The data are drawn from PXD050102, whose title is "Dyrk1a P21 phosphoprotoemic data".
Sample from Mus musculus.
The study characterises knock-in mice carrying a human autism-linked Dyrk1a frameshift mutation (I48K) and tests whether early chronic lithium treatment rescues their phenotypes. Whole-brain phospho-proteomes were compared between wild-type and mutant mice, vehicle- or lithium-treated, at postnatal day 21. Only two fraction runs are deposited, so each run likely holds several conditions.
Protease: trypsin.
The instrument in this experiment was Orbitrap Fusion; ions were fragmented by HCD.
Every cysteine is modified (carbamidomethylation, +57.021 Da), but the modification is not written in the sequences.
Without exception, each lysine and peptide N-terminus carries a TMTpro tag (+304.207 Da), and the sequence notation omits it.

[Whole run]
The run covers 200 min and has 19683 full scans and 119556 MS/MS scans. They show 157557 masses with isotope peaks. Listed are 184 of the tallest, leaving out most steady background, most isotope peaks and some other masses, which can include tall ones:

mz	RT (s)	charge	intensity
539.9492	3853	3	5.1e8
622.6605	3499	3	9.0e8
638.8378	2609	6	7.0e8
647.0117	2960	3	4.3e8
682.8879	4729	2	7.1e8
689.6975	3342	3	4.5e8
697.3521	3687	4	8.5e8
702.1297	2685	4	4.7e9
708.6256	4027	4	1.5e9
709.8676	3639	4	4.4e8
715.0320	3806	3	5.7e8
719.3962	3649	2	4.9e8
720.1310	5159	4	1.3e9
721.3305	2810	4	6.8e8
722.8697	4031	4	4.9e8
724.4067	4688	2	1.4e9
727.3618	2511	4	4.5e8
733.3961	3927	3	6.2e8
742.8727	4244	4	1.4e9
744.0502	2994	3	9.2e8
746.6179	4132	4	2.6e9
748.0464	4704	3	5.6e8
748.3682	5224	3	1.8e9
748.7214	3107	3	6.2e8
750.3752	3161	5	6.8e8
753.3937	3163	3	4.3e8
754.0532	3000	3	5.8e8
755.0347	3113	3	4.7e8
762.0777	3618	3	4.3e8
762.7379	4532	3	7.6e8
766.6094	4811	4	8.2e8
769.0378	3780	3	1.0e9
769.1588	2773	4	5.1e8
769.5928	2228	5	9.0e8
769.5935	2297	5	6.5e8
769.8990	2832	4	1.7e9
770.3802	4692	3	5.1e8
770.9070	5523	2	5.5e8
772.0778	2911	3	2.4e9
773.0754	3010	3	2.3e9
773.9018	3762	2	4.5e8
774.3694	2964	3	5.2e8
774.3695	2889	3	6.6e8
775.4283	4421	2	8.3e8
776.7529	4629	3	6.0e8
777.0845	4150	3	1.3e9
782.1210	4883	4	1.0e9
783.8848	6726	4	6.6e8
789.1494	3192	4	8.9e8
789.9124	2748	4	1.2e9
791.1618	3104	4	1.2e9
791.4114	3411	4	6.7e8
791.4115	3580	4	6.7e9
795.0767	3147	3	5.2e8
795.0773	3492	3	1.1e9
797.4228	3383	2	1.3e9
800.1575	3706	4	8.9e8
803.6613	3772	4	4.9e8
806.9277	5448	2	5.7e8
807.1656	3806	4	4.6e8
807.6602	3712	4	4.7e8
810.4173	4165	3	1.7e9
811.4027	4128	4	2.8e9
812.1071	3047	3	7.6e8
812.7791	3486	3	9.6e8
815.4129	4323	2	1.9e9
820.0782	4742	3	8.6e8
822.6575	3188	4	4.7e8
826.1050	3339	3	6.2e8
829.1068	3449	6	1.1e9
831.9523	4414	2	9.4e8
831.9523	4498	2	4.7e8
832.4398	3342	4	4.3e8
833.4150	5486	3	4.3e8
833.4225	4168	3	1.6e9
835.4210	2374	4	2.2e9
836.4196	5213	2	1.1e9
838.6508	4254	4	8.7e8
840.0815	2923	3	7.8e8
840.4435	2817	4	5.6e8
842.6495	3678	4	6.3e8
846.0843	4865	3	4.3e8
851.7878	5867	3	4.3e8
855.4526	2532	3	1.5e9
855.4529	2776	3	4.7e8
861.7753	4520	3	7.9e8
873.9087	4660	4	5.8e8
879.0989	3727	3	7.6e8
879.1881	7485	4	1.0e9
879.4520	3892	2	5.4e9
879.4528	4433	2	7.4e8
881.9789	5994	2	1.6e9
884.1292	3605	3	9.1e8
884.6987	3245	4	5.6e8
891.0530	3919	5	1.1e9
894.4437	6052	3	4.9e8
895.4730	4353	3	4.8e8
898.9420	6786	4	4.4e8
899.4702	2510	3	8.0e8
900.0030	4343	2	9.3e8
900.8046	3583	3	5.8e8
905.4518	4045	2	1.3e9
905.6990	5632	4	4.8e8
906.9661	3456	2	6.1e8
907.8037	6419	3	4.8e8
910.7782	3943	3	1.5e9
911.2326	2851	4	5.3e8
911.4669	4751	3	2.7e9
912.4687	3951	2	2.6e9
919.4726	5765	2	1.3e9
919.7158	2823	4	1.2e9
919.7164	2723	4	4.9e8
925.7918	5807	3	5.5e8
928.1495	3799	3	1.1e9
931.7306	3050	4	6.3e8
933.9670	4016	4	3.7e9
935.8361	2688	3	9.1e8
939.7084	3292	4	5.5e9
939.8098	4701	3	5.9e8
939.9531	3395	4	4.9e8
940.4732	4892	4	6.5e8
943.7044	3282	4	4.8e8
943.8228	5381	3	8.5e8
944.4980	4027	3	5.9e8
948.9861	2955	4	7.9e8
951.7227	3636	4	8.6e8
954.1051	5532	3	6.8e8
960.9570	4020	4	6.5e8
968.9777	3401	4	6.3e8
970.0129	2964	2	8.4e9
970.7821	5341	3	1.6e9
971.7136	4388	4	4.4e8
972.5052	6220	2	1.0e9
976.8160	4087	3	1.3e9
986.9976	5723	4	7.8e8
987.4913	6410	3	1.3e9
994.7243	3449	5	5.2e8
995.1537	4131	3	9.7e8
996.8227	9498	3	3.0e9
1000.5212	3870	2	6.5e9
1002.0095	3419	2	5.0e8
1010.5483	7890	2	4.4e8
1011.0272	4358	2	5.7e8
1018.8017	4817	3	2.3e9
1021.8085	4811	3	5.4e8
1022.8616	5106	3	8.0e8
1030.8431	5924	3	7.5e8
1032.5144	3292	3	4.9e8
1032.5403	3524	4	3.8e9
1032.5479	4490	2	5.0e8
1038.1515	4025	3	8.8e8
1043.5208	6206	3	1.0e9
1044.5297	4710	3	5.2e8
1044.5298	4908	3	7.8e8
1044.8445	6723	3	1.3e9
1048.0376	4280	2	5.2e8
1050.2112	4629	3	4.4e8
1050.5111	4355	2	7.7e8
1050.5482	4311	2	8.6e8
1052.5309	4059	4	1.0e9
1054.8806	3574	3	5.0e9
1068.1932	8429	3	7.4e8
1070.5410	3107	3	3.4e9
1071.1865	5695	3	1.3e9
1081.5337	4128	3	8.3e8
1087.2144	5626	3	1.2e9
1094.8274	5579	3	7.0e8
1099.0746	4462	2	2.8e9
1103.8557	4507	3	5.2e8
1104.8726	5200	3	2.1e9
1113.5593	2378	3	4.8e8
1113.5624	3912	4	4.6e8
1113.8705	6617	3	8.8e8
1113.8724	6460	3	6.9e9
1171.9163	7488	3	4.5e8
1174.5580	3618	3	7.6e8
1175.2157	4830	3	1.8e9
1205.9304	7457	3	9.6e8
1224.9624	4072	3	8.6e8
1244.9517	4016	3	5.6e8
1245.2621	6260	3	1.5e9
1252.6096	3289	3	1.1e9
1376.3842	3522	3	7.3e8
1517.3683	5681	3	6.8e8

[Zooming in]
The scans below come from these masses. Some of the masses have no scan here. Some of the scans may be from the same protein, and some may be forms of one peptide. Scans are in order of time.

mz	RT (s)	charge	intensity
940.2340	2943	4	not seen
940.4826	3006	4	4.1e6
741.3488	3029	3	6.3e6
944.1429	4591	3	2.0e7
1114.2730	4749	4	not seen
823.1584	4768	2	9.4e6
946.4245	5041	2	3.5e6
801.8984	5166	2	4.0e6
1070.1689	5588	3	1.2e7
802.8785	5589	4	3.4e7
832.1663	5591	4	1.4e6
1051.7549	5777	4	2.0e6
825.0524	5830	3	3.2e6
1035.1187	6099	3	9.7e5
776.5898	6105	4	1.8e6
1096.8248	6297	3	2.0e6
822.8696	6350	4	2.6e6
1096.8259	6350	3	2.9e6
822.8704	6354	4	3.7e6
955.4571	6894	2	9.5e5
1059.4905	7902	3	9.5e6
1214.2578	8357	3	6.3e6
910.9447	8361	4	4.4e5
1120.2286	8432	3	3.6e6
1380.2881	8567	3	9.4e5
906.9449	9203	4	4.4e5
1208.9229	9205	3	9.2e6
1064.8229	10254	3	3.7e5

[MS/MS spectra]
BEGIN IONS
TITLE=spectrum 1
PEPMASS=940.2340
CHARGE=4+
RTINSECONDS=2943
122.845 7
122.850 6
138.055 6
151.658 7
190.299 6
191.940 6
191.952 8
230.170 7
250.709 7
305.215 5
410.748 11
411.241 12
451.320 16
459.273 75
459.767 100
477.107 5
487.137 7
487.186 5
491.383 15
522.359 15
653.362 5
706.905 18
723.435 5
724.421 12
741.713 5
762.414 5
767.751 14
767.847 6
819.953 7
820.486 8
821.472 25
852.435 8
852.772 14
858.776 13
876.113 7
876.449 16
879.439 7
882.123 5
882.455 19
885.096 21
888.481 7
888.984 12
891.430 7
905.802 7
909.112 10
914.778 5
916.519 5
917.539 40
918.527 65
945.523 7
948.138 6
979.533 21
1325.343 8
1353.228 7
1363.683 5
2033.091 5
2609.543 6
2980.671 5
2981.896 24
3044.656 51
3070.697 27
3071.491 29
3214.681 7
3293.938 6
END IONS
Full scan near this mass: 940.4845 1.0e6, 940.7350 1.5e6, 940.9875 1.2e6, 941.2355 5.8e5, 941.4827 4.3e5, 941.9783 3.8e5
Sequences that fit: {"NSSAQSTKPEHLS[Phospho]PSSENTAVPPSNAK": "fairly high, 85%", "none of these": "very low, 15%"}
From: Adenomatous polyposis coli protein (Apc, Q61315)
Peaks accounted for:
305.215,whole tag
410.748,y5++
451.320,y1
459.273,y6++
522.359,y2
706.905,b8++
723.435,y4
819.953,b10++
820.486,y5
888.481,b11++
888.984,b11++ isotope
914.778,b20+++
917.539,y6
979.533,b13-H3PO4++

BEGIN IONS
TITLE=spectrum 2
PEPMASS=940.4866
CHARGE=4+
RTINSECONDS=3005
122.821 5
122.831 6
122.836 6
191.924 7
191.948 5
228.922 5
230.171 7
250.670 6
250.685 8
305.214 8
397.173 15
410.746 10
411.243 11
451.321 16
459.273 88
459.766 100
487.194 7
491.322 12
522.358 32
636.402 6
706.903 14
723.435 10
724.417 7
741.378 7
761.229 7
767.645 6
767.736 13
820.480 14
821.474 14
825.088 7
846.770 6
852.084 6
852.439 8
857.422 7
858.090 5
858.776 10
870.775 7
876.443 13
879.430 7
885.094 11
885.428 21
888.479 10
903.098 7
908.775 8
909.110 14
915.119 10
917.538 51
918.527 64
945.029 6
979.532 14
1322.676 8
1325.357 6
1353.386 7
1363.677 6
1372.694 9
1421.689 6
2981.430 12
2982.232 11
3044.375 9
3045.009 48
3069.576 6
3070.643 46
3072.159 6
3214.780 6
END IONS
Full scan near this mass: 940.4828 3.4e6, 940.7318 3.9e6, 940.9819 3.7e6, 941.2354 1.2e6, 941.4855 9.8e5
Sequences that fit: {"NSSAQSTKPEHLS[Phospho]PSSENTAVPPSNAK picked at isotope +1": "low, 45%", "NSSAQSTKPEHLS[Phospho]PSSEN[Deamidated]TAVPPSNAK": "low, 40%", "none of these": "very low, 15%"}
From: Adenomatous polyposis coli protein (Apc, Q61315)
Peaks accounted for under the best match:
305.214,whole tag
410.746,y5++
451.321,y1
459.273,y6++
522.358,y2
636.402,y3
706.903,b8++
723.435,y4
820.480,y5
857.422,b18+++
888.479,b11++
917.538,y6
945.029,b12++
979.532,b13-H3PO4++
1322.676,b20-H3PO4++

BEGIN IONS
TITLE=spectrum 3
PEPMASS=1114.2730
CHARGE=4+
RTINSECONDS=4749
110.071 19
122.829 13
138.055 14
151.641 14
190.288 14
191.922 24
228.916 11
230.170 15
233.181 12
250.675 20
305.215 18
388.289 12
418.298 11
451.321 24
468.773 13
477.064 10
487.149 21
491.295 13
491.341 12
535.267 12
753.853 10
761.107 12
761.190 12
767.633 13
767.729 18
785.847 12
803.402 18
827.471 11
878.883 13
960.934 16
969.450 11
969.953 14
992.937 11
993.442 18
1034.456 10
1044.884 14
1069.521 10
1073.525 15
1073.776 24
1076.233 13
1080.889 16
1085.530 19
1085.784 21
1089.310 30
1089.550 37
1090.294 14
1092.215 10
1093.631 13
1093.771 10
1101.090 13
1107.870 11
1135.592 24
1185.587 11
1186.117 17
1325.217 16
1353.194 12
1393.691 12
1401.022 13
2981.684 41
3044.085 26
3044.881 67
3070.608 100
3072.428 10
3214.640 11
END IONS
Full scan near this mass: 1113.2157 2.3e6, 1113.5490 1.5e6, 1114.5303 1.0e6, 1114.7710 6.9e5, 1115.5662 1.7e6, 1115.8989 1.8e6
Sequences that fit: {"IHSANHM[Oxidation]DDNDGELDT[Phospho]PINYSLKYSDEQLNSGR picked at isotope +1": "very low, 35%", "IHSANHM[Oxidation]DDNDGELDTPINYSLKYS[Phospho]DEQLNSGR picked at isotope +1": "very low, 10%", "IHSANHM[Oxidation]DDNDGELDTPINYS[Phospho]LKYSDEQLNSGR picked at isotope +1": "very low, 10%", "none of these": "low, 45%"}
From: Adenomatous polyposis coli protein (Apc, Q61315), if the peptide is right
Peaks accounted for under the best match:
110.071,immonium H
305.215,whole tag
418.298,b1
785.847,b11++
803.402,y7
827.471,b5
878.883,b13++
992.937,b15++
993.442,b15++ isotope
1034.456,b16-H3PO4++
1135.592,y17-H2O++
1186.117,y18-H3PO4++

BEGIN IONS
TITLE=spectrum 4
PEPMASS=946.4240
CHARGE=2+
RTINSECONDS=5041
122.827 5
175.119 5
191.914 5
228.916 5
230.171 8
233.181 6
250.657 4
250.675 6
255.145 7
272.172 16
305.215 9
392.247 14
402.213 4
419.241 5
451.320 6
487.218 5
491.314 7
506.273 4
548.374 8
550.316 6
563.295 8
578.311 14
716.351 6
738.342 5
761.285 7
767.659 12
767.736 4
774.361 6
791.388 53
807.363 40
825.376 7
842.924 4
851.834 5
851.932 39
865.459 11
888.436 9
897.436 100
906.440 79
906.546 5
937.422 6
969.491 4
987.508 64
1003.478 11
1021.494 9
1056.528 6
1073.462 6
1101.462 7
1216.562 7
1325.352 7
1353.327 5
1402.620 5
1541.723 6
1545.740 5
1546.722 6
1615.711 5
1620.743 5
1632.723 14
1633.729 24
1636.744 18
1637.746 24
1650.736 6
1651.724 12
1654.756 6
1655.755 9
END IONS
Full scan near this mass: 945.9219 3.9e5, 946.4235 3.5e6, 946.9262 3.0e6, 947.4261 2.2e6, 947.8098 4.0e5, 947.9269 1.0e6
Sequences that fit: {"SGECS[Phospho]PVPMGSFPR": "high, 99%"}
From: Adenomatous polyposis coli protein (Apc, Q61315)
Peaks accounted for:
175.119,y1
255.145,y2-NH3
272.172,y2
305.215,whole tag
392.247,b1
402.213,y3-NH3
419.241,y3
506.273,y4
550.316,a3
563.295,y5
578.311,b3
738.342,b4
774.361,y7-NH3
791.388,y7
807.363,b5-H3PO4
897.436,prec-H3PO4++
937.422,prec-H2O++
969.491,y9-H2O
987.508,y9
1003.478,b7-H3PO4
1056.528,y10-H3PO4
1073.462,a7
1101.462,b7
1216.562,y11-H3PO4
1402.620,y13-H3PO4

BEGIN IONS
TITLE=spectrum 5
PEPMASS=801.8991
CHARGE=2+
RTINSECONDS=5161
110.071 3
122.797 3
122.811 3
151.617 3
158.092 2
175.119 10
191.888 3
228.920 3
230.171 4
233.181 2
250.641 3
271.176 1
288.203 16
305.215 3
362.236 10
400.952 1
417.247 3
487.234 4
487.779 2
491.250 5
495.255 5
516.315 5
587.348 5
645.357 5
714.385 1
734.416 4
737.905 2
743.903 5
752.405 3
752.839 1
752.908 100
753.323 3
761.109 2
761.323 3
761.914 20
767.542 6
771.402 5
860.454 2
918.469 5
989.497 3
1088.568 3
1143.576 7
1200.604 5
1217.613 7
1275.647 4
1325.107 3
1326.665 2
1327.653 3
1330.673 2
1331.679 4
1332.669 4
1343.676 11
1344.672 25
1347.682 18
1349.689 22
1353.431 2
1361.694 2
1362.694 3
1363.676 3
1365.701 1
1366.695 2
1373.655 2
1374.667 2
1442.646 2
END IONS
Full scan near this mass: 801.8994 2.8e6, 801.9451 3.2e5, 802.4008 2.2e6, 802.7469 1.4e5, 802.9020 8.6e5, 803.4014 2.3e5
Sequences that fit: {"GPQFGS[Phospho]EVELR": "high, 99%"}
From: Angiotensin-converting enzyme (Ace, P09470)
Peaks accounted for:
158.092,y1-NH3
175.119,y1
271.176,y2-NH3
288.203,y2
305.215,whole tag
362.236,b1
417.247,y3
516.315,y4
587.348,b3
645.357,y5
714.385,y6-H3PO4
734.416,b4
752.908,prec-H3PO4++
771.402,y7-H3PO4
860.454,b6-H3PO4
918.469,y8-H3PO4
989.497,b7-H3PO4
1088.568,b8-H3PO4
1143.576,y10-H3PO4
1217.613,b9-H3PO4

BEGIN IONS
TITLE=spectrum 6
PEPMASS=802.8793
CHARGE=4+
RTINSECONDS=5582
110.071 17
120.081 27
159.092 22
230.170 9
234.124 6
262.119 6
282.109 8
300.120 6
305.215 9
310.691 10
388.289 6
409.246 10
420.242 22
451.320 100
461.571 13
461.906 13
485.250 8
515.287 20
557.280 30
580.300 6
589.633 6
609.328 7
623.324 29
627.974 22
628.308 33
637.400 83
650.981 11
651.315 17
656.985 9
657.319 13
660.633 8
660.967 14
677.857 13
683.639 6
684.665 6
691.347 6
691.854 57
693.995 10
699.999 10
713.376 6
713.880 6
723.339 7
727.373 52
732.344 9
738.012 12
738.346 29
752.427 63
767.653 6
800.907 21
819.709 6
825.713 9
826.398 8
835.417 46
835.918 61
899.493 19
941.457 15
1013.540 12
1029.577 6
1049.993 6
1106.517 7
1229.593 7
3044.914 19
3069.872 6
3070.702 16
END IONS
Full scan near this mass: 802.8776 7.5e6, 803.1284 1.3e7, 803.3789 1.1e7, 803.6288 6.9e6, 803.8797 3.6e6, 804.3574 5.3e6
Sequences that fit: {"DLQRPDSEHAFS[Phospho]PDSENFDWK": "high, 99%"}
From: a variant or close relative of Adenomatous polyposis coli protein (Apc, Q61315)
Peaks accounted for:
110.071,immonium H
120.081,immonium F
159.092,immonium W
234.124,NF-CO internal
262.119,NF internal
282.109,PDS-H2O internal
300.120,PDS internal
305.215,whole tag
310.691,y2-NH3++
409.246,b4++
420.242,b1
451.320,y1
461.571,b9+++
461.906,b9+++ isotope
485.250,b10+++
515.287,b6++
623.324,b8++
637.400,y2
660.633,b14+++
660.967,b14+++ isotope
691.854,b9++
727.373,b10++
752.427,y3
800.907,b11++
835.417,b12-H3PO4++
835.918,b12-H3PO4++ isotope
899.493,y4
941.457,b14-H3PO4++
1013.540,y5
1106.517,b17-H3PO4++

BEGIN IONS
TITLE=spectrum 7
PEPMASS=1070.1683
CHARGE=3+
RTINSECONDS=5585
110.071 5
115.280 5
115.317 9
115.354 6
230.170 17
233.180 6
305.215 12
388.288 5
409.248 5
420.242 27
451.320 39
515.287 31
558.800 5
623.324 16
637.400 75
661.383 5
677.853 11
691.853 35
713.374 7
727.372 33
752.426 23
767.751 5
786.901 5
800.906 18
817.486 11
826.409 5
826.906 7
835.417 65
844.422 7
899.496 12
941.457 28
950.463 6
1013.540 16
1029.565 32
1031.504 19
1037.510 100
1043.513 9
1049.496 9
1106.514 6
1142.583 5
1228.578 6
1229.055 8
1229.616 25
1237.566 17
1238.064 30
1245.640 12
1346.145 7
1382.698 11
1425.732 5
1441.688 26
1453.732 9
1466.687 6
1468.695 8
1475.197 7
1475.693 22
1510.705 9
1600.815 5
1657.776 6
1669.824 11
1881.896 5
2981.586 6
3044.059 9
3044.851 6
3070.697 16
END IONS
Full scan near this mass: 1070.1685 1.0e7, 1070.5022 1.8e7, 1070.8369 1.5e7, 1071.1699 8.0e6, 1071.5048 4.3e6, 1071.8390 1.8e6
Same neutral mass as scan 6, in a different charge state and at about the same time. Shared peaks include scan 6's b9++, b10++, b11++, y1, y2, y3, y4 and y5.
Sequences that fit: {"DLQRPDSEHAFS[Phospho]PDSENFDWK": "high, 99%"}
From: a variant or close relative of Adenomatous polyposis coli protein (Apc, Q61315)
Peaks accounted for:
110.071,immonium H
305.215,whole tag
409.248,b4++
420.242,b1
451.320,y1
515.287,b6++
558.800,b7++
623.324,b8++
637.400,y2
661.383,b3
691.853,b9++
727.372,b10++
752.426,y3
800.906,b11++
817.486,b4
835.417,b12-H3PO4++
899.496,y4
941.457,b14-H3PO4++
1013.540,y5
1029.565,b6
1037.510,prec-H3PO4+++
1049.496,b16-H3PO4++
1106.514,b17-H3PO4++
1142.583,y6
1229.616,y7
1237.566,b19-H3PO4++
1238.064,b19-H3PO4++ isotope
1245.640,b8
1346.145,y20-H3PO4++
1382.698,b9
1441.688,y9
1453.732,b10
1510.705,y10-H3PO4
1600.815,b11
1657.776,y11-H3PO4
1669.824,b12-H3PO4
1881.896,b14-H3PO4

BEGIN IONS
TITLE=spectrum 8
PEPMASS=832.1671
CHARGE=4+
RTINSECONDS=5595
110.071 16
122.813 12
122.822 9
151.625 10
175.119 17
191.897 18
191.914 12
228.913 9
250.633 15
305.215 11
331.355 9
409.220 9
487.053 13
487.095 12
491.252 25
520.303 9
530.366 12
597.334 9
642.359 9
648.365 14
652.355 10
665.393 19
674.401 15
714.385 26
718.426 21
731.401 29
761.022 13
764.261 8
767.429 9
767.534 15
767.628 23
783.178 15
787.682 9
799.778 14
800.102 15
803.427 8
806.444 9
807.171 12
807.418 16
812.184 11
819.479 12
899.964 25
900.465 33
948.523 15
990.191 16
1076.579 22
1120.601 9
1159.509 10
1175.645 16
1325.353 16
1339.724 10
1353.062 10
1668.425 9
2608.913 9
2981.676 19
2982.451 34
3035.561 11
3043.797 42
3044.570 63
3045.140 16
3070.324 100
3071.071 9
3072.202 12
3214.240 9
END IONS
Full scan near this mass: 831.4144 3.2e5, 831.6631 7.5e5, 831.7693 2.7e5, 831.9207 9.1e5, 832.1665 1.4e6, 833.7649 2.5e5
Sequences that fit: {"SGAQT[Phospho]PKS[Phospho]PPEHYVQETPLVFSR picked at isotope +2": "high, 98%"}
From: Adenomatous polyposis coli protein (Apc, Q61315)
Peaks accounted for:
110.071,immonium H
175.119,y1
305.215,whole tag
409.220,y3
520.303,b3
648.365,b4
714.385,b8-H3PO4++
718.426,y6
731.401,b5-H3PO4
807.171,prec-H3PO4++++
807.418,prec-H3PO4++++ isotope
819.479,y7
899.964,y15++
900.465,y15++ isotope
948.523,y8
1076.579,y9
1175.645,y10

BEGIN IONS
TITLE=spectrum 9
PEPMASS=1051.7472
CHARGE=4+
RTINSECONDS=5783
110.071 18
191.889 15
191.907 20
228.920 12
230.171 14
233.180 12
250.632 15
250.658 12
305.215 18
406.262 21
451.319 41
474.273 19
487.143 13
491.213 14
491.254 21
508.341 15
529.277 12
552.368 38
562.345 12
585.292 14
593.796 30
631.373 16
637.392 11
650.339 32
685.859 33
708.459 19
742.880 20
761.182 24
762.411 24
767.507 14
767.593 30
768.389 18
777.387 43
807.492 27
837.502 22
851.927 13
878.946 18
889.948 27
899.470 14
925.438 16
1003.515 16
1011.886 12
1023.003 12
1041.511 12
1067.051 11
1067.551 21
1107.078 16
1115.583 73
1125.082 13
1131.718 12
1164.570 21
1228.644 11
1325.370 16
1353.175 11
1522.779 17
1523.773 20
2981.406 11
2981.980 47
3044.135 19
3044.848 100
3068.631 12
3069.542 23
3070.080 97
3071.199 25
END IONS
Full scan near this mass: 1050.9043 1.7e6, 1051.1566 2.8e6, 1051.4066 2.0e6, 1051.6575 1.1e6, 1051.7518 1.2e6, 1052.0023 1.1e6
Sequences that fit: {"TPQMHGTELANS[Phospho]PQPPPLS[Phospho]PHPCDVVDEGVTK": "high, 99%"}
From: Mediator of RNA polymerase II transcription subunit 13 (Med13, Q5SWW4)
Peaks accounted for:
110.071,immonium H
305.215,whole tag
406.262,b1
451.319,y1
529.277,b7++
552.368,y2
593.796,b8++
631.373,b3
650.339,b9++
685.859,b10++
708.459,y4
742.880,b11++
762.411,b4
777.387,b12-H3PO4++
837.502,y5
878.946,y13++
889.948,b14-H3PO4++
899.470,b5
1067.051,y17-H3PO4++
1067.551,y17-H3PO4++ isotope
1115.583,y18-H3PO4++
1164.570,y18++
1522.779,y11
1523.773,y11 isotope

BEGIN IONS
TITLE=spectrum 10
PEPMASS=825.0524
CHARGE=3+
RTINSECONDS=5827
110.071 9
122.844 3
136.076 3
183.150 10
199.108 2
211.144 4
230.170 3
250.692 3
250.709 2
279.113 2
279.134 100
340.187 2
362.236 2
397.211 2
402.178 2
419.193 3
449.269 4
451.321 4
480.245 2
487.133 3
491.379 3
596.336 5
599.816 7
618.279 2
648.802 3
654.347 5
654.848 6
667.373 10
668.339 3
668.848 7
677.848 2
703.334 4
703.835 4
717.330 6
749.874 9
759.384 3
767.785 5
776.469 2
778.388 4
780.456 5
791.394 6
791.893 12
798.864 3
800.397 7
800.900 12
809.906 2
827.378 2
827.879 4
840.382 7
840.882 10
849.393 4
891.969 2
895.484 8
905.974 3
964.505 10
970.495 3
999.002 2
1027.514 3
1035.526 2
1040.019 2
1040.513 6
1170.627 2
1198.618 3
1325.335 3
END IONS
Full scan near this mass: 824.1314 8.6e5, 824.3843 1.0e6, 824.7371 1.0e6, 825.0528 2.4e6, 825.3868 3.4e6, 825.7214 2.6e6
Sequences that fit: {"GSFALDS[Phospho]PHHYTPIEGTPY": "high, 99%"}
From: a variant or close relative of Adenomatous polyposis coli protein (Apc, Q61315)
Peaks accounted for:
110.071,immonium H
136.076,immonium Y
183.150,PI-CO internal
199.108,TP internal
211.144,PI internal
279.134,y2
340.187,PIE internal
362.236,b1
397.211,PIEG internal
402.178,HYT internal
419.193,y4-H2O
449.269,b2
596.336,b3
599.816,b9-H3PO4++
648.802,b9++
667.373,b4
668.339,b10-H3PO4++
717.330,b10++
749.874,b11-H3PO4++
780.456,b5
798.864,b11++
800.397,b12-H3PO4++
800.900,b12-H3PO4++ isotope
840.382,b12-H2O++
840.882,b12-H2O++ isotope
849.393,b12++
895.484,b6
964.505,b7-H3PO4
1198.618,b9-H3PO4

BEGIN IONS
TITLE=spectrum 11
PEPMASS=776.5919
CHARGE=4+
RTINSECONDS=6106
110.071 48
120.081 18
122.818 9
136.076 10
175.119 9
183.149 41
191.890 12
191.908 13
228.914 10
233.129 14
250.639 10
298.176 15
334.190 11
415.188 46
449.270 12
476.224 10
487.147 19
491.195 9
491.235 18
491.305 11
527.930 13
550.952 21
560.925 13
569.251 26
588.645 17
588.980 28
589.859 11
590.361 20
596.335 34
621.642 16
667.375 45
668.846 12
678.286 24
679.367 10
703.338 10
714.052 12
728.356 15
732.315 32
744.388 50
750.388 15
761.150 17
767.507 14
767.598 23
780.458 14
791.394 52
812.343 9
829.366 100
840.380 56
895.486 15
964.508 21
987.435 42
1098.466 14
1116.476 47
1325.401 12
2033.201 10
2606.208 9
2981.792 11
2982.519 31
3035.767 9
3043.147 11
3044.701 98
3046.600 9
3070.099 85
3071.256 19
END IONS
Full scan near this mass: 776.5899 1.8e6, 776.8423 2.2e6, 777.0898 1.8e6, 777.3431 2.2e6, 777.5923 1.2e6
Relative to scan 10, the neutral mass is about 630.20 Da heavier. Shared peaks include scan 10's b2, b3, b4, b5 and b6.
Sequences that fit: {"GSFALDS[Phospho]PHHYT[Phospho]PIEGTPYCFSR": "medium, 80%", "GSFALDS[Phospho]PHHY[Phospho]TPIEGTPYCFSR": "very low, 15%"}
From: a variant or close relative of Adenomatous polyposis coli protein (Apc, Q61315)
Peaks accounted for under the best match:
110.071,immonium H
120.081,immonium F
136.076,immonium Y
175.119,y1
415.188,y6++
449.270,b2
569.251,y4
596.335,b3
667.375,b4
732.315,y5
780.458,b5
812.343,y6-NH3
829.366,y6
840.380,b12-H3PO4++
895.486,b6
964.508,b7-H3PO4
987.435,y8
1098.466,y9-H2O
1116.476,y9

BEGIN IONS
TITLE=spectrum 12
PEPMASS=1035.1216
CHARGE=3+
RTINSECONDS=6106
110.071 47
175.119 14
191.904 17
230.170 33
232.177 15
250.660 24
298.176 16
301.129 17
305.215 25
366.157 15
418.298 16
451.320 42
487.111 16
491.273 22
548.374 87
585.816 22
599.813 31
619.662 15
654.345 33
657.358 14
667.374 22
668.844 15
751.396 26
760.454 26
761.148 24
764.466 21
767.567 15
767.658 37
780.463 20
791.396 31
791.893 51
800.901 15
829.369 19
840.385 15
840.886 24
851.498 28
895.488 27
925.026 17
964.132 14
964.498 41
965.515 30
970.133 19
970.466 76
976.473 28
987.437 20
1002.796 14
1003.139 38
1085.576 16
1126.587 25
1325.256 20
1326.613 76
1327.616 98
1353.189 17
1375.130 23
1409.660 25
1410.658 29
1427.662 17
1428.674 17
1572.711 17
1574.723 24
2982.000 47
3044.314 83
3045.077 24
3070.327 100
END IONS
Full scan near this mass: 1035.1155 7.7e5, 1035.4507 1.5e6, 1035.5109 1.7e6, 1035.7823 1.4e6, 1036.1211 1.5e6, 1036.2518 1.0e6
Against scan 10, this peptide measures about 630.21 Da heavier. Recurring here: scan 10's b4, b5 and b6.
Sequences that fit: {"GSFALDS[Phospho]PHHYT[Phospho]PIEGTPYCFSR": "fairly high, 95%"}
From: a variant or close relative of Adenomatous polyposis coli protein (Apc, Q61315)
Peaks accounted for:
110.071,immonium H
175.119,y1
305.215,whole tag
599.813,b9-H3PO4++
667.374,b4
780.463,b5
829.369,y6
840.385,b12-H3PO4++
840.886,b12-H3PO4++ isotope
895.488,b6
987.437,y8
1326.613,y11
1327.616,y11 isotope
1409.660,y12-H3PO4
1410.658,y12-H3PO4 isotope
1572.711,y13-H3PO4

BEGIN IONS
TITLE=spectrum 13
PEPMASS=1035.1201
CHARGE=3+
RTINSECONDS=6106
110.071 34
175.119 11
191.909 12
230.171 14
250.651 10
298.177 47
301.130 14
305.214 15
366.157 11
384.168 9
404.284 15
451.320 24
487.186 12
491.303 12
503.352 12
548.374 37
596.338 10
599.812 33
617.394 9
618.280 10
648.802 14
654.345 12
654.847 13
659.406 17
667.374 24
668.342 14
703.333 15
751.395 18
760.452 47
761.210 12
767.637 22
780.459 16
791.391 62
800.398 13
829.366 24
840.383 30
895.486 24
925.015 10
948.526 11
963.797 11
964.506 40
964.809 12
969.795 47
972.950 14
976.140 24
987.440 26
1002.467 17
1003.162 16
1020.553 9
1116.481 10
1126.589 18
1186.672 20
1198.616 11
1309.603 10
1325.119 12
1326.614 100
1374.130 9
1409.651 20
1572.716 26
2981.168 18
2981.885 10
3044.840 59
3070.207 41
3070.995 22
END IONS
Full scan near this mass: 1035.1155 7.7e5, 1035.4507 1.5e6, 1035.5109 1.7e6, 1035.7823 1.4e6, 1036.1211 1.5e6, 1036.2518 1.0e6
Same precursor as scan 12 and at about the same time. Shared peaks include that scan's b4, b5, b6, y1, y6, y8 and y11.
Sequences that fit: {"GSFALDS[Phospho]PHHYT[Phospho]PIEGTPYCFSR": "high, 99%"}
From: a variant or close relative of Adenomatous polyposis coli protein (Apc, Q61315)
Peaks accounted for:
110.071,immonium H
175.119,y1
305.214,whole tag
596.338,b3
599.812,b9-H3PO4++
648.802,b9++
667.374,b4
668.342,b10-H3PO4++
780.459,b5
829.366,y6
840.383,b12-H3PO4++
895.486,b6
964.506,b7-H3PO4
987.440,y8
1002.467,prec-H3PO4+++
1116.481,y9
1198.616,b9-H3PO4
1309.603,y11-NH3
1326.614,y11
1409.651,y12-H3PO4
1572.716,y13-H3PO4

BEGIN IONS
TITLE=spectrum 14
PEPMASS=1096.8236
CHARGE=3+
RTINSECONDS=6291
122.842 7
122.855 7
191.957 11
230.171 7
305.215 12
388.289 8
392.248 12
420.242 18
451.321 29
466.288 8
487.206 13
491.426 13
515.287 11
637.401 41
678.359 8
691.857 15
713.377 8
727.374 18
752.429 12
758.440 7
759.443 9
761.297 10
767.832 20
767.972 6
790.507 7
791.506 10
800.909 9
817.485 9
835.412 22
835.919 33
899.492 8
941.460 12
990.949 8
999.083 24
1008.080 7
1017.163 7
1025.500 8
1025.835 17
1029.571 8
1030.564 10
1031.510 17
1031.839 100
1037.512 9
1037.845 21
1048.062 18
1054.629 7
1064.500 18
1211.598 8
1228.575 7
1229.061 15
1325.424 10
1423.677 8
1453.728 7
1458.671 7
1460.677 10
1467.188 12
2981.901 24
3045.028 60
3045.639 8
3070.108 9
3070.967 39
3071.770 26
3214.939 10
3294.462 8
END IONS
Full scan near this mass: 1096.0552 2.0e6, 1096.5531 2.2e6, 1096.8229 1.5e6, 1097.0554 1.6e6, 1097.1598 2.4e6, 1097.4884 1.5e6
Relative to scan 6, this peptide measures about 79.96 Da heavier. Shared peaks include that scan's b6++, b9++, b10++, b11++, y1, y2, y3 and y4.
Sequences that fit: {"DLQRPDSEHAFS[Phospho]PDS[Phospho]ENFDWK": "high, 99%"}
From: a variant or close relative of Adenomatous polyposis coli protein (Apc, Q61315)
Peaks accounted for:
305.215,whole tag
392.248,a1
420.242,b1
451.321,y1
515.287,b6++
637.401,y2
691.857,b9++
727.374,b10++
752.429,y3
800.909,b11++
817.485,b4
835.412,b12-H3PO4++
835.919,b12-H3PO4++ isotope
899.492,y4
941.460,b14-H3PO4++
1029.571,b6
1211.598,y7-H3PO4
1423.677,y9-H3PO4
1453.728,b10

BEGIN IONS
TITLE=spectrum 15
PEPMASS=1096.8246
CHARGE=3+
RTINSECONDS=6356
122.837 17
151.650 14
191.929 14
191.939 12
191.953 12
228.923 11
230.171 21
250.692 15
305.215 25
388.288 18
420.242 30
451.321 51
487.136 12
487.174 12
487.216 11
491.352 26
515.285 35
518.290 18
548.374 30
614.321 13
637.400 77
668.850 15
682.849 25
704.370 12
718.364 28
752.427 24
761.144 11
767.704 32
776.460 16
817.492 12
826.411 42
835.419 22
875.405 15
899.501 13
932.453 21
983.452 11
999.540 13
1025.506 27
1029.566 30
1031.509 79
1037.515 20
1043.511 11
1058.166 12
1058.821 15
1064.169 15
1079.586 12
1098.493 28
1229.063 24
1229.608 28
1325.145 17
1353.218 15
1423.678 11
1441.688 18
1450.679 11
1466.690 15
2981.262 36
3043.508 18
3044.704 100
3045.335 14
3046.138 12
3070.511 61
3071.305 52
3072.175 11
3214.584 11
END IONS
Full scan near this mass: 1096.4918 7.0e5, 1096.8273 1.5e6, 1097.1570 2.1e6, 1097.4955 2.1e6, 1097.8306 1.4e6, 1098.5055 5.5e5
Same precursor as scan 14. A modification may sit on another residue here, which would move the fragments between the two sites. Recurring here: that scan's b1, b4, b6, b6++, y1, y2, y3 and y4.
Sequences that fit: {"DLQRPDS[Phospho]EHAFS[Phospho]PDSENFDWK": "high, 99%"}
From: a variant or close relative of Adenomatous polyposis coli protein (Apc, Q61315)
Peaks accounted for:
305.215,whole tag
420.242,b1
451.321,y1
515.285,b6++
614.321,b8-H3PO4++
637.400,y2
682.849,b9-H3PO4++
718.364,b10-H3PO4++
752.427,y3
817.492,b4
875.405,b12-H3PO4++
899.501,y4
1029.566,b6
1064.169,prec-H3PO4+++
1229.608,y7
1423.678,y9-H2O
1441.688,y9

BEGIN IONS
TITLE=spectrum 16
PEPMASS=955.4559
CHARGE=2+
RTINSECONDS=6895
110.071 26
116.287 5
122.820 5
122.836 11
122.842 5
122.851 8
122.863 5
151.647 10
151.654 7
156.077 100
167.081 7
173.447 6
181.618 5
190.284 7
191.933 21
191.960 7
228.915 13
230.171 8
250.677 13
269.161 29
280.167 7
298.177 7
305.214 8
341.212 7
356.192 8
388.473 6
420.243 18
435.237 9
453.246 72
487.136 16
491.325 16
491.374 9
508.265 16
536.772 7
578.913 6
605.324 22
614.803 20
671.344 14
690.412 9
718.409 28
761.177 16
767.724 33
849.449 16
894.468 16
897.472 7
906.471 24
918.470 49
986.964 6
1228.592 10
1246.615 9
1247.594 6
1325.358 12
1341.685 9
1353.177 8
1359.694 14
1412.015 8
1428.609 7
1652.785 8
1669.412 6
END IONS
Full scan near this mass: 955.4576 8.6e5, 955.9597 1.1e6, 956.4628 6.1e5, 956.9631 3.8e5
Sequences that fit: {"DANIMS[Phospho]PGSSLPSLH": "high, 99%"}
From: Adenomatous polyposis coli protein (Apc, Q61315)
Peaks accounted for:
110.071,immonium H
156.077,y1
269.161,y2
280.167,SLP-H2O internal
298.177,SLP internal
305.214,whole tag
356.192,y3
420.243,b1
435.237,y4-H2O
453.246,y4
605.324,b3
690.412,a4
718.409,b4
849.449,b5
894.468,y9
906.471,prec-H3PO4++
918.470,b6-H3PO4
1246.615,b10-H3PO4
1359.694,b11-H3PO4

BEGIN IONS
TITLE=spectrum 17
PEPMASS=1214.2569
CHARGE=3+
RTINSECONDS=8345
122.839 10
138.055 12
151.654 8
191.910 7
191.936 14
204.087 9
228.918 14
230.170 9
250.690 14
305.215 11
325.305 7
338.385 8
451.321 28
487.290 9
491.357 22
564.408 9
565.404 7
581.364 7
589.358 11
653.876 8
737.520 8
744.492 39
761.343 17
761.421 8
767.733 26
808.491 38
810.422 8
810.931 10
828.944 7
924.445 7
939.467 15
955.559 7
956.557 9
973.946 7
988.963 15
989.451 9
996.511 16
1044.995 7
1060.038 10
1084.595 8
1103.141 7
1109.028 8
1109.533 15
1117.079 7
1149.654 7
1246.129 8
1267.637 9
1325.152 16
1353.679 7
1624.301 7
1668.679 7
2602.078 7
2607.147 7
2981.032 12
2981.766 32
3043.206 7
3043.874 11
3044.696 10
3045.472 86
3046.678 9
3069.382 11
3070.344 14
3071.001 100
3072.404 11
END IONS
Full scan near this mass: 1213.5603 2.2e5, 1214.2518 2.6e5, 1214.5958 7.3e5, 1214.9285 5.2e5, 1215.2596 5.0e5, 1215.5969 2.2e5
Sequences that fit: {"KELS[Phospho]EES[Phospho]EDEELQLEEFPM[Oxidation]LK": "fairly high, 90%"}
From: DnaJ homolog subfamily C member 2 (Dnajc2, P54103)
Peaks accounted for:
305.215,whole tag
451.321,y1
564.408,y2
589.358,b5-H3PO4++
653.876,b6-H3PO4++
737.520,b1
744.492,y4-CH4SO
808.491,y4
955.559,y5
1044.995,b12-H3PO4++
1084.595,y6
1109.028,b13-H3PO4++
1109.533,b13-H3PO4++ isotope
1149.654,y7-CH4SO

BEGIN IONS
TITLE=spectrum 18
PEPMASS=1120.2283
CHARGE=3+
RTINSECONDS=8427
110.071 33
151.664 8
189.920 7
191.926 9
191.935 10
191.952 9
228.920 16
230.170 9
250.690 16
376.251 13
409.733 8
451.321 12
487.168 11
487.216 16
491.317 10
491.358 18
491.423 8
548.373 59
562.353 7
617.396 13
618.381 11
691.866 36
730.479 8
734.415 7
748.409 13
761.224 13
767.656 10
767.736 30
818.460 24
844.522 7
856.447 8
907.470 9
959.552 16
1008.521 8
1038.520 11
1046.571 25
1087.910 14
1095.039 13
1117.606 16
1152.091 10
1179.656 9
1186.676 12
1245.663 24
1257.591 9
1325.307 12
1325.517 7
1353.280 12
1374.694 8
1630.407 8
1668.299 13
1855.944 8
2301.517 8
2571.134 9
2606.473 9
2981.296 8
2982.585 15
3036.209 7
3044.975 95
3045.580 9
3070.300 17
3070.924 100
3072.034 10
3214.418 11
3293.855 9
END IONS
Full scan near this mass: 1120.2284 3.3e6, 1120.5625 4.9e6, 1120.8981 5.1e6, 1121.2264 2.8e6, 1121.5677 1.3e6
Sequences that fit: {"ALEAELDAQHLSETFDNIDNLS[Phospho]PK": "high, 99%"}
From: Adenomatous polyposis coli protein (Apc, Q61315)
Peaks accounted for:
110.071,immonium H
376.251,b1
451.321,y1
548.373,y2
617.396,y3-H3PO4
618.381,b3
691.866,b10++
730.479,y4-H3PO4
748.409,b11++
818.460,b5
844.522,y5-H3PO4
856.447,b13++
959.552,y6-H3PO4
1008.521,y15-H3PO4++
1046.571,b7
1095.039,b17++
1117.606,b8
1186.676,y8-H3PO4
1245.663,b9

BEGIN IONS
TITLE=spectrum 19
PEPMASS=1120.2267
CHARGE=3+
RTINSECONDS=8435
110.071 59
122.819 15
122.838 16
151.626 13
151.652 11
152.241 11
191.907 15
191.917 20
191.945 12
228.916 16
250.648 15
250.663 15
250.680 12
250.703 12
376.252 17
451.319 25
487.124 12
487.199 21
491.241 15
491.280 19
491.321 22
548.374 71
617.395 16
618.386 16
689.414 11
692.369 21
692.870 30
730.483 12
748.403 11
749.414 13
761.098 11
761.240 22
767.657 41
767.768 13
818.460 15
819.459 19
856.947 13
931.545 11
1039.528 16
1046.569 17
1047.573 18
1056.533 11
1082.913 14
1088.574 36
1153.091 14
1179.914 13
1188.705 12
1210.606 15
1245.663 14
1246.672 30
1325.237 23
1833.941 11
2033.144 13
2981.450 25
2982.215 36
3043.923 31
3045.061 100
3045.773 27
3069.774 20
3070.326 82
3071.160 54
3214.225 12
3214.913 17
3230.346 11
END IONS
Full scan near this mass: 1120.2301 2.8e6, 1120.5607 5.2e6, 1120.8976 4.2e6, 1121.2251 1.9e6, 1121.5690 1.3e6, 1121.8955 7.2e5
Same precursor as scan 18 and at about the same time. Recurring here: scan 18's b1, b3, b5, b7, b9, b11++, y1 and y2.
Sequences that fit: {"ALEAELDAQHLSETFDNIDNLS[Phospho]PK": "high, 99%"}
From: Adenomatous polyposis coli protein (Apc, Q61315)
Peaks accounted for:
110.071,immonium H
376.252,b1
451.319,y1
548.374,y2
617.395,y3-H3PO4
618.386,b3
689.414,b4
730.483,y4-H3PO4
748.403,b11++
818.460,b5
931.545,b6
1039.528,y6-H2O
1046.569,b7
1047.573,b7 isotope
1245.663,b9

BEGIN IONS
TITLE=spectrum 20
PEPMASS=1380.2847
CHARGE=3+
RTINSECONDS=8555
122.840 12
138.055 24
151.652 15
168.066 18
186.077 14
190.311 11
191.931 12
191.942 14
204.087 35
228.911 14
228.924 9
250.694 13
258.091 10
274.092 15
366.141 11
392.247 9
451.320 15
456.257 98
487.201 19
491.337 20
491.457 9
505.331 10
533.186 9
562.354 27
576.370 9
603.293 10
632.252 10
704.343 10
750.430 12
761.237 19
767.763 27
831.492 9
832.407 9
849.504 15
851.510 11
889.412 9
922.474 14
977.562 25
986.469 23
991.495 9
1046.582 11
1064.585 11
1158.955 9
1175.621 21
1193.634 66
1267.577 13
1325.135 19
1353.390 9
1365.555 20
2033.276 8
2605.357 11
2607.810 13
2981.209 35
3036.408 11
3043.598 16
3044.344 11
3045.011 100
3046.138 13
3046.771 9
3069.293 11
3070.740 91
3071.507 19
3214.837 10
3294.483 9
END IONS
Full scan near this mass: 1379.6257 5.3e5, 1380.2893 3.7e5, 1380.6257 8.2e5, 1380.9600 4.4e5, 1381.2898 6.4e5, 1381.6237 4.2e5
Sequences that fit: {"SIASSVQSEPCSGMVSGIIS[Phospho]PSDLPDS[Phospho]PGQTM[Oxidation]PPSR": "low, 40%", "SIASSVQSEPCSGMVSGIISPS[Phospho]DLPDS[Phospho]PGQTM[Oxidation]PPSR": "very low, 15%", "SIASSVQSEPCS[Phospho]GMVSGIISPSDLPDS[Phospho]PGQTM[Oxidation]PPSR": "very low, 15%", "SIASSVQSEPCSGMVS[Phospho]GIISPSDLPDS[Phospho]PGQTM[Oxidation]PPSR": "very low, 15%"}
From: Adenomatous polyposis coli protein (Apc, Q61315)
Peaks accounted for under the best match:
392.247,b1
456.257,y4
505.331,b2
533.186,PCSGM internal
576.370,b3
603.293,y5
632.252,PCSGMV internal
704.343,y6
750.430,b5
831.492,b6-H2O
832.407,y7
849.504,b6
889.412,y8
922.474,y9-CH4SO
977.562,b7
986.469,y9
1046.582,b8-H2O
1064.585,b8
1175.621,b9-H2O
1193.634,b9
1267.577,y12-H3PO4
1365.555,y12

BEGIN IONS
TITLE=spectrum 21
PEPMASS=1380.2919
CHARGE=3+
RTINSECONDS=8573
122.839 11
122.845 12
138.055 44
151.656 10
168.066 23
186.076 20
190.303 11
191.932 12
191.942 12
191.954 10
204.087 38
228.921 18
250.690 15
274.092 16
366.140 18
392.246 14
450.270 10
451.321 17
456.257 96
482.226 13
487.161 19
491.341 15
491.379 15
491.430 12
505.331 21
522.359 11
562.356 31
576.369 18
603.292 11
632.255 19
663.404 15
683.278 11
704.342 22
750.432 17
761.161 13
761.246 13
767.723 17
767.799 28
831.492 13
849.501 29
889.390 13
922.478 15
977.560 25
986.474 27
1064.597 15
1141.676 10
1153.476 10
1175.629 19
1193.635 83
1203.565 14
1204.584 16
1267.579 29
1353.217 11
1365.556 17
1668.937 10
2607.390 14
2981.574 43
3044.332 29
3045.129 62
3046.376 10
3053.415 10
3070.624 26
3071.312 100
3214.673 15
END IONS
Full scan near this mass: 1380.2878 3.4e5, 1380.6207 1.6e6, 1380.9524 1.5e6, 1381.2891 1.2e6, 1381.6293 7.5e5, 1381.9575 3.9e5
Sequences that fit: {"SIASSVQSEPCSGMVSGIIS[Phospho]PSDLPDS[Phospho]PGQTM[Oxidation]PPSR": "low, 50%", "SIASSVQSEPCS[Phospho]GMVSGIISPSDLPDS[Phospho]PGQTM[Oxidation]PPSR": "very low, 20%", "SIASSVQSEPCSGMVS[Phospho]GIISPSDLPDS[Phospho]PGQTM[Oxidation]PPSR": "very low, 15%", "SIASSVQSEPCSGMVSGIISPS[Phospho]DLPDS[Phospho]PGQTM[Oxidation]PPSR": "very low, 5%"}
From: Adenomatous polyposis coli protein (Apc, Q61315)
Peaks accounted for under the best match:
392.246,b1
456.257,y4
505.331,b2
576.369,b3
603.292,y5
632.255,PCSGMV internal
663.404,b4
683.278,y12++
704.342,y6
750.432,b5
831.492,b6-H2O
849.501,b6
922.478,y9-CH4SO
977.560,b7
986.474,y9
1064.597,b8
1153.476,y10
1175.629,b9-H2O
1193.635,b9
1267.579,y12-H3PO4
1365.556,y12

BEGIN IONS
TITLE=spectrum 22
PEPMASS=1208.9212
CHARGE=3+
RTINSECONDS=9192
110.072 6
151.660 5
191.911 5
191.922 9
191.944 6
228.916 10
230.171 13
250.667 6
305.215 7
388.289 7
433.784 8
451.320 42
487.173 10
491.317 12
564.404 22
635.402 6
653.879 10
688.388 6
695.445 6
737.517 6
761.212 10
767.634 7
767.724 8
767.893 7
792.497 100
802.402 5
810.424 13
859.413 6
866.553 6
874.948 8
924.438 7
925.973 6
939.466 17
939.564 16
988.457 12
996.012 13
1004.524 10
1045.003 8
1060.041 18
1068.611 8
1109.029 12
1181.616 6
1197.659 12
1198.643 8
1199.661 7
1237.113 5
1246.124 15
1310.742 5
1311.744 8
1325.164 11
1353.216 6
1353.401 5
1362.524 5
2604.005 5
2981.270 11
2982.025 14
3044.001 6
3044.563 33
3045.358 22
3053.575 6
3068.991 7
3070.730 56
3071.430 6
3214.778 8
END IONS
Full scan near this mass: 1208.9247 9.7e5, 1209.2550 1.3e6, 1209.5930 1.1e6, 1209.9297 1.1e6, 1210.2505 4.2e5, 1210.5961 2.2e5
Relative to scan 17, the neutral mass is about 16.01 Da lighter. Recurring here: scan 17's b1, y1 and y2. Shifted by that mass: that scan's y4 to 792.497, y5 to 939.564, y6 to 1068.611.
Sequences that fit: {"KELS[Phospho]EES[Phospho]EDEELQLEEFPMLK": "high, 99%"}
From: DnaJ homolog subfamily C member 2 (Dnajc2, P54103)
Peaks accounted for:
305.215,whole tag
433.784,b2++
451.320,y1
564.404,y2
653.879,b6-H3PO4++
695.445,y3
737.517,b1
792.497,y4
859.413,b9-H3PO4++
866.553,b2
939.564,y5
988.457,b11-H3PO4++
1045.003,b12-H3PO4++
1068.611,y6
1109.029,b13-H3PO4++
1197.659,y7
1310.742,y8

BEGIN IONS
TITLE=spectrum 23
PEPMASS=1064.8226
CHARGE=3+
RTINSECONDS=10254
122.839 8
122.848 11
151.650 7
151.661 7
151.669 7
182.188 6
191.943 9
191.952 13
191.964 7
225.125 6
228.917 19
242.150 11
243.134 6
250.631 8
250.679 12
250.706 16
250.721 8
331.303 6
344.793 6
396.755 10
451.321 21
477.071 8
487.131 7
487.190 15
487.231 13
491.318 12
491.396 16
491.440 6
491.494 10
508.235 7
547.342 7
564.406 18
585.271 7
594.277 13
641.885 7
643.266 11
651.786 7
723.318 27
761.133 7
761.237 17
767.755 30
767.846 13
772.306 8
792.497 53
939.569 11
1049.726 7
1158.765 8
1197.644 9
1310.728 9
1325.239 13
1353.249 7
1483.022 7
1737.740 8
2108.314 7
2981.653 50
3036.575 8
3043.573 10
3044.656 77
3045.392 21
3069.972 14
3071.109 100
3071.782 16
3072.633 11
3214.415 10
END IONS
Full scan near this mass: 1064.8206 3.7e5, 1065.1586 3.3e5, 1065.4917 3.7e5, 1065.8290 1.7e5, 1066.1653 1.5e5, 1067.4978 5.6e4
Against scan 22, this peptide measures about 432.30 Da lighter. Shared peaks include scan 22's y1, y2, y4, y5, y7 and y8.
Sequences that fit: {"ELS[Phospho]EES[Phospho]EDEELQLEEFPMLK": "fairly high, 90%"}
From: DnaJ homolog subfamily C member 2 (Dnajc2, P54103)
Peaks accounted for:
396.755,y4++
451.321,y1
547.342,b2
564.406,y2
792.497,y4
939.569,y5
1197.644,y7
1310.728,y8

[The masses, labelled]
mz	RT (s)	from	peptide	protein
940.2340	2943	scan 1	NSSAQSTKPEHLS[Phospho]PSSENTAVPPSNAK	Apc
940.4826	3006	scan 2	NSSAQSTKPEHLS[Phospho]PSSENTAVPPSNAK picked at isotope +1 (uncertain)	Apc
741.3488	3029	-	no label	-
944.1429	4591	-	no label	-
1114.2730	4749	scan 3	IHSANHM[Oxidation]DDNDGELDT[Phospho]PINYSLKYSDEQLNSGR picked at isotope +1 (only a guess)	Apc, if the peptide is right
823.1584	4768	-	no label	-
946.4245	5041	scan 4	SGECS[Phospho]PVPMGSFPR	Apc
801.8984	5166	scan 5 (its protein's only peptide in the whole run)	GPQFGS[Phospho]EVELR	Ace (rests on one peptide)
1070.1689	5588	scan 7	DLQRPDSEHAFS[Phospho]PDSENFDWK	a variant or close relative of Apc
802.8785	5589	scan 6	DLQRPDSEHAFS[Phospho]PDSENFDWK	a variant or close relative of Apc
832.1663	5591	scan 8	SGAQT[Phospho]PKS[Phospho]PPEHYVQETPLVFSR picked at isotope +2	Apc
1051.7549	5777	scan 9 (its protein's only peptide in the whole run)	TPQMHGTELANS[Phospho]PQPPPLS[Phospho]PHPCDVVDEGVTK	Med13 (rests on one peptide)
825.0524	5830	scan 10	GSFALDS[Phospho]PHHYTPIEGTPY	a variant or close relative of Apc
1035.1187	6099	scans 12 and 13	GSFALDS[Phospho]PHHYT[Phospho]PIEGTPYCFSR	a variant or close relative of Apc
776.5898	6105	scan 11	GSFALDS[Phospho]PHHYT[Phospho]PIEGTPYCFSR (site uncertain)	a variant or close relative of Apc
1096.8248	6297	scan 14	DLQRPDSEHAFS[Phospho]PDS[Phospho]ENFDWK	a variant or close relative of Apc
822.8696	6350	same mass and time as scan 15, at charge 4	DLQRPDS[Phospho]EHAFS[Phospho]PDSENFDWK	a variant or close relative of Apc
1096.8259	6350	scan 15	DLQRPDS[Phospho]EHAFS[Phospho]PDSENFDWK	a variant or close relative of Apc
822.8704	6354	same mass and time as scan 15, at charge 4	DLQRPDS[Phospho]EHAFS[Phospho]PDSENFDWK	a variant or close relative of Apc
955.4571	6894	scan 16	DANIMS[Phospho]PGSSLPSLH	Apc
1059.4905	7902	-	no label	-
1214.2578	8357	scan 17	KELS[Phospho]EES[Phospho]EDEELQLEEFPM[Oxidation]LK	Dnajc2
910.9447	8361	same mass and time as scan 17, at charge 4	KELS[Phospho]EES[Phospho]EDEELQLEEFPM[Oxidation]LK	Dnajc2
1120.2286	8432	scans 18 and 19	ALEAELDAQHLSETFDNIDNLS[Phospho]PK	Apc
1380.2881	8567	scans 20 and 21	SIASSVQSEPCSGMVSGIIS[Phospho]PSDLPDS[Phospho]PGQTM[Oxidation]PPSR (site uncertain)	Apc
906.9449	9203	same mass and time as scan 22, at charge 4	KELS[Phospho]EES[Phospho]EDEELQLEEFPMLK	Dnajc2
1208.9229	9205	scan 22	KELS[Phospho]EES[Phospho]EDEELQLEEFPMLK	Dnajc2
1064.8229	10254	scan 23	ELS[Phospho]EES[Phospho]EDEELQLEEFPMLK	Dnajc2

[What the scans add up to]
- Scans 1, 2, 4, 6, 7, 8, 10, 11, 12, 13, 14, 15, 16, 18, 19, 20 and 21: 9 peptides of Adenomatous polyposis coli protein (Apc, Q61315) or of its close relatives. Scan 3 may belong here too.
- Scans 17, 22 and 23: 2 peptides of DnaJ homolog subfamily C member 2 (Dnajc2, P54103). These scans cover residues 57-77 of its 621 residues.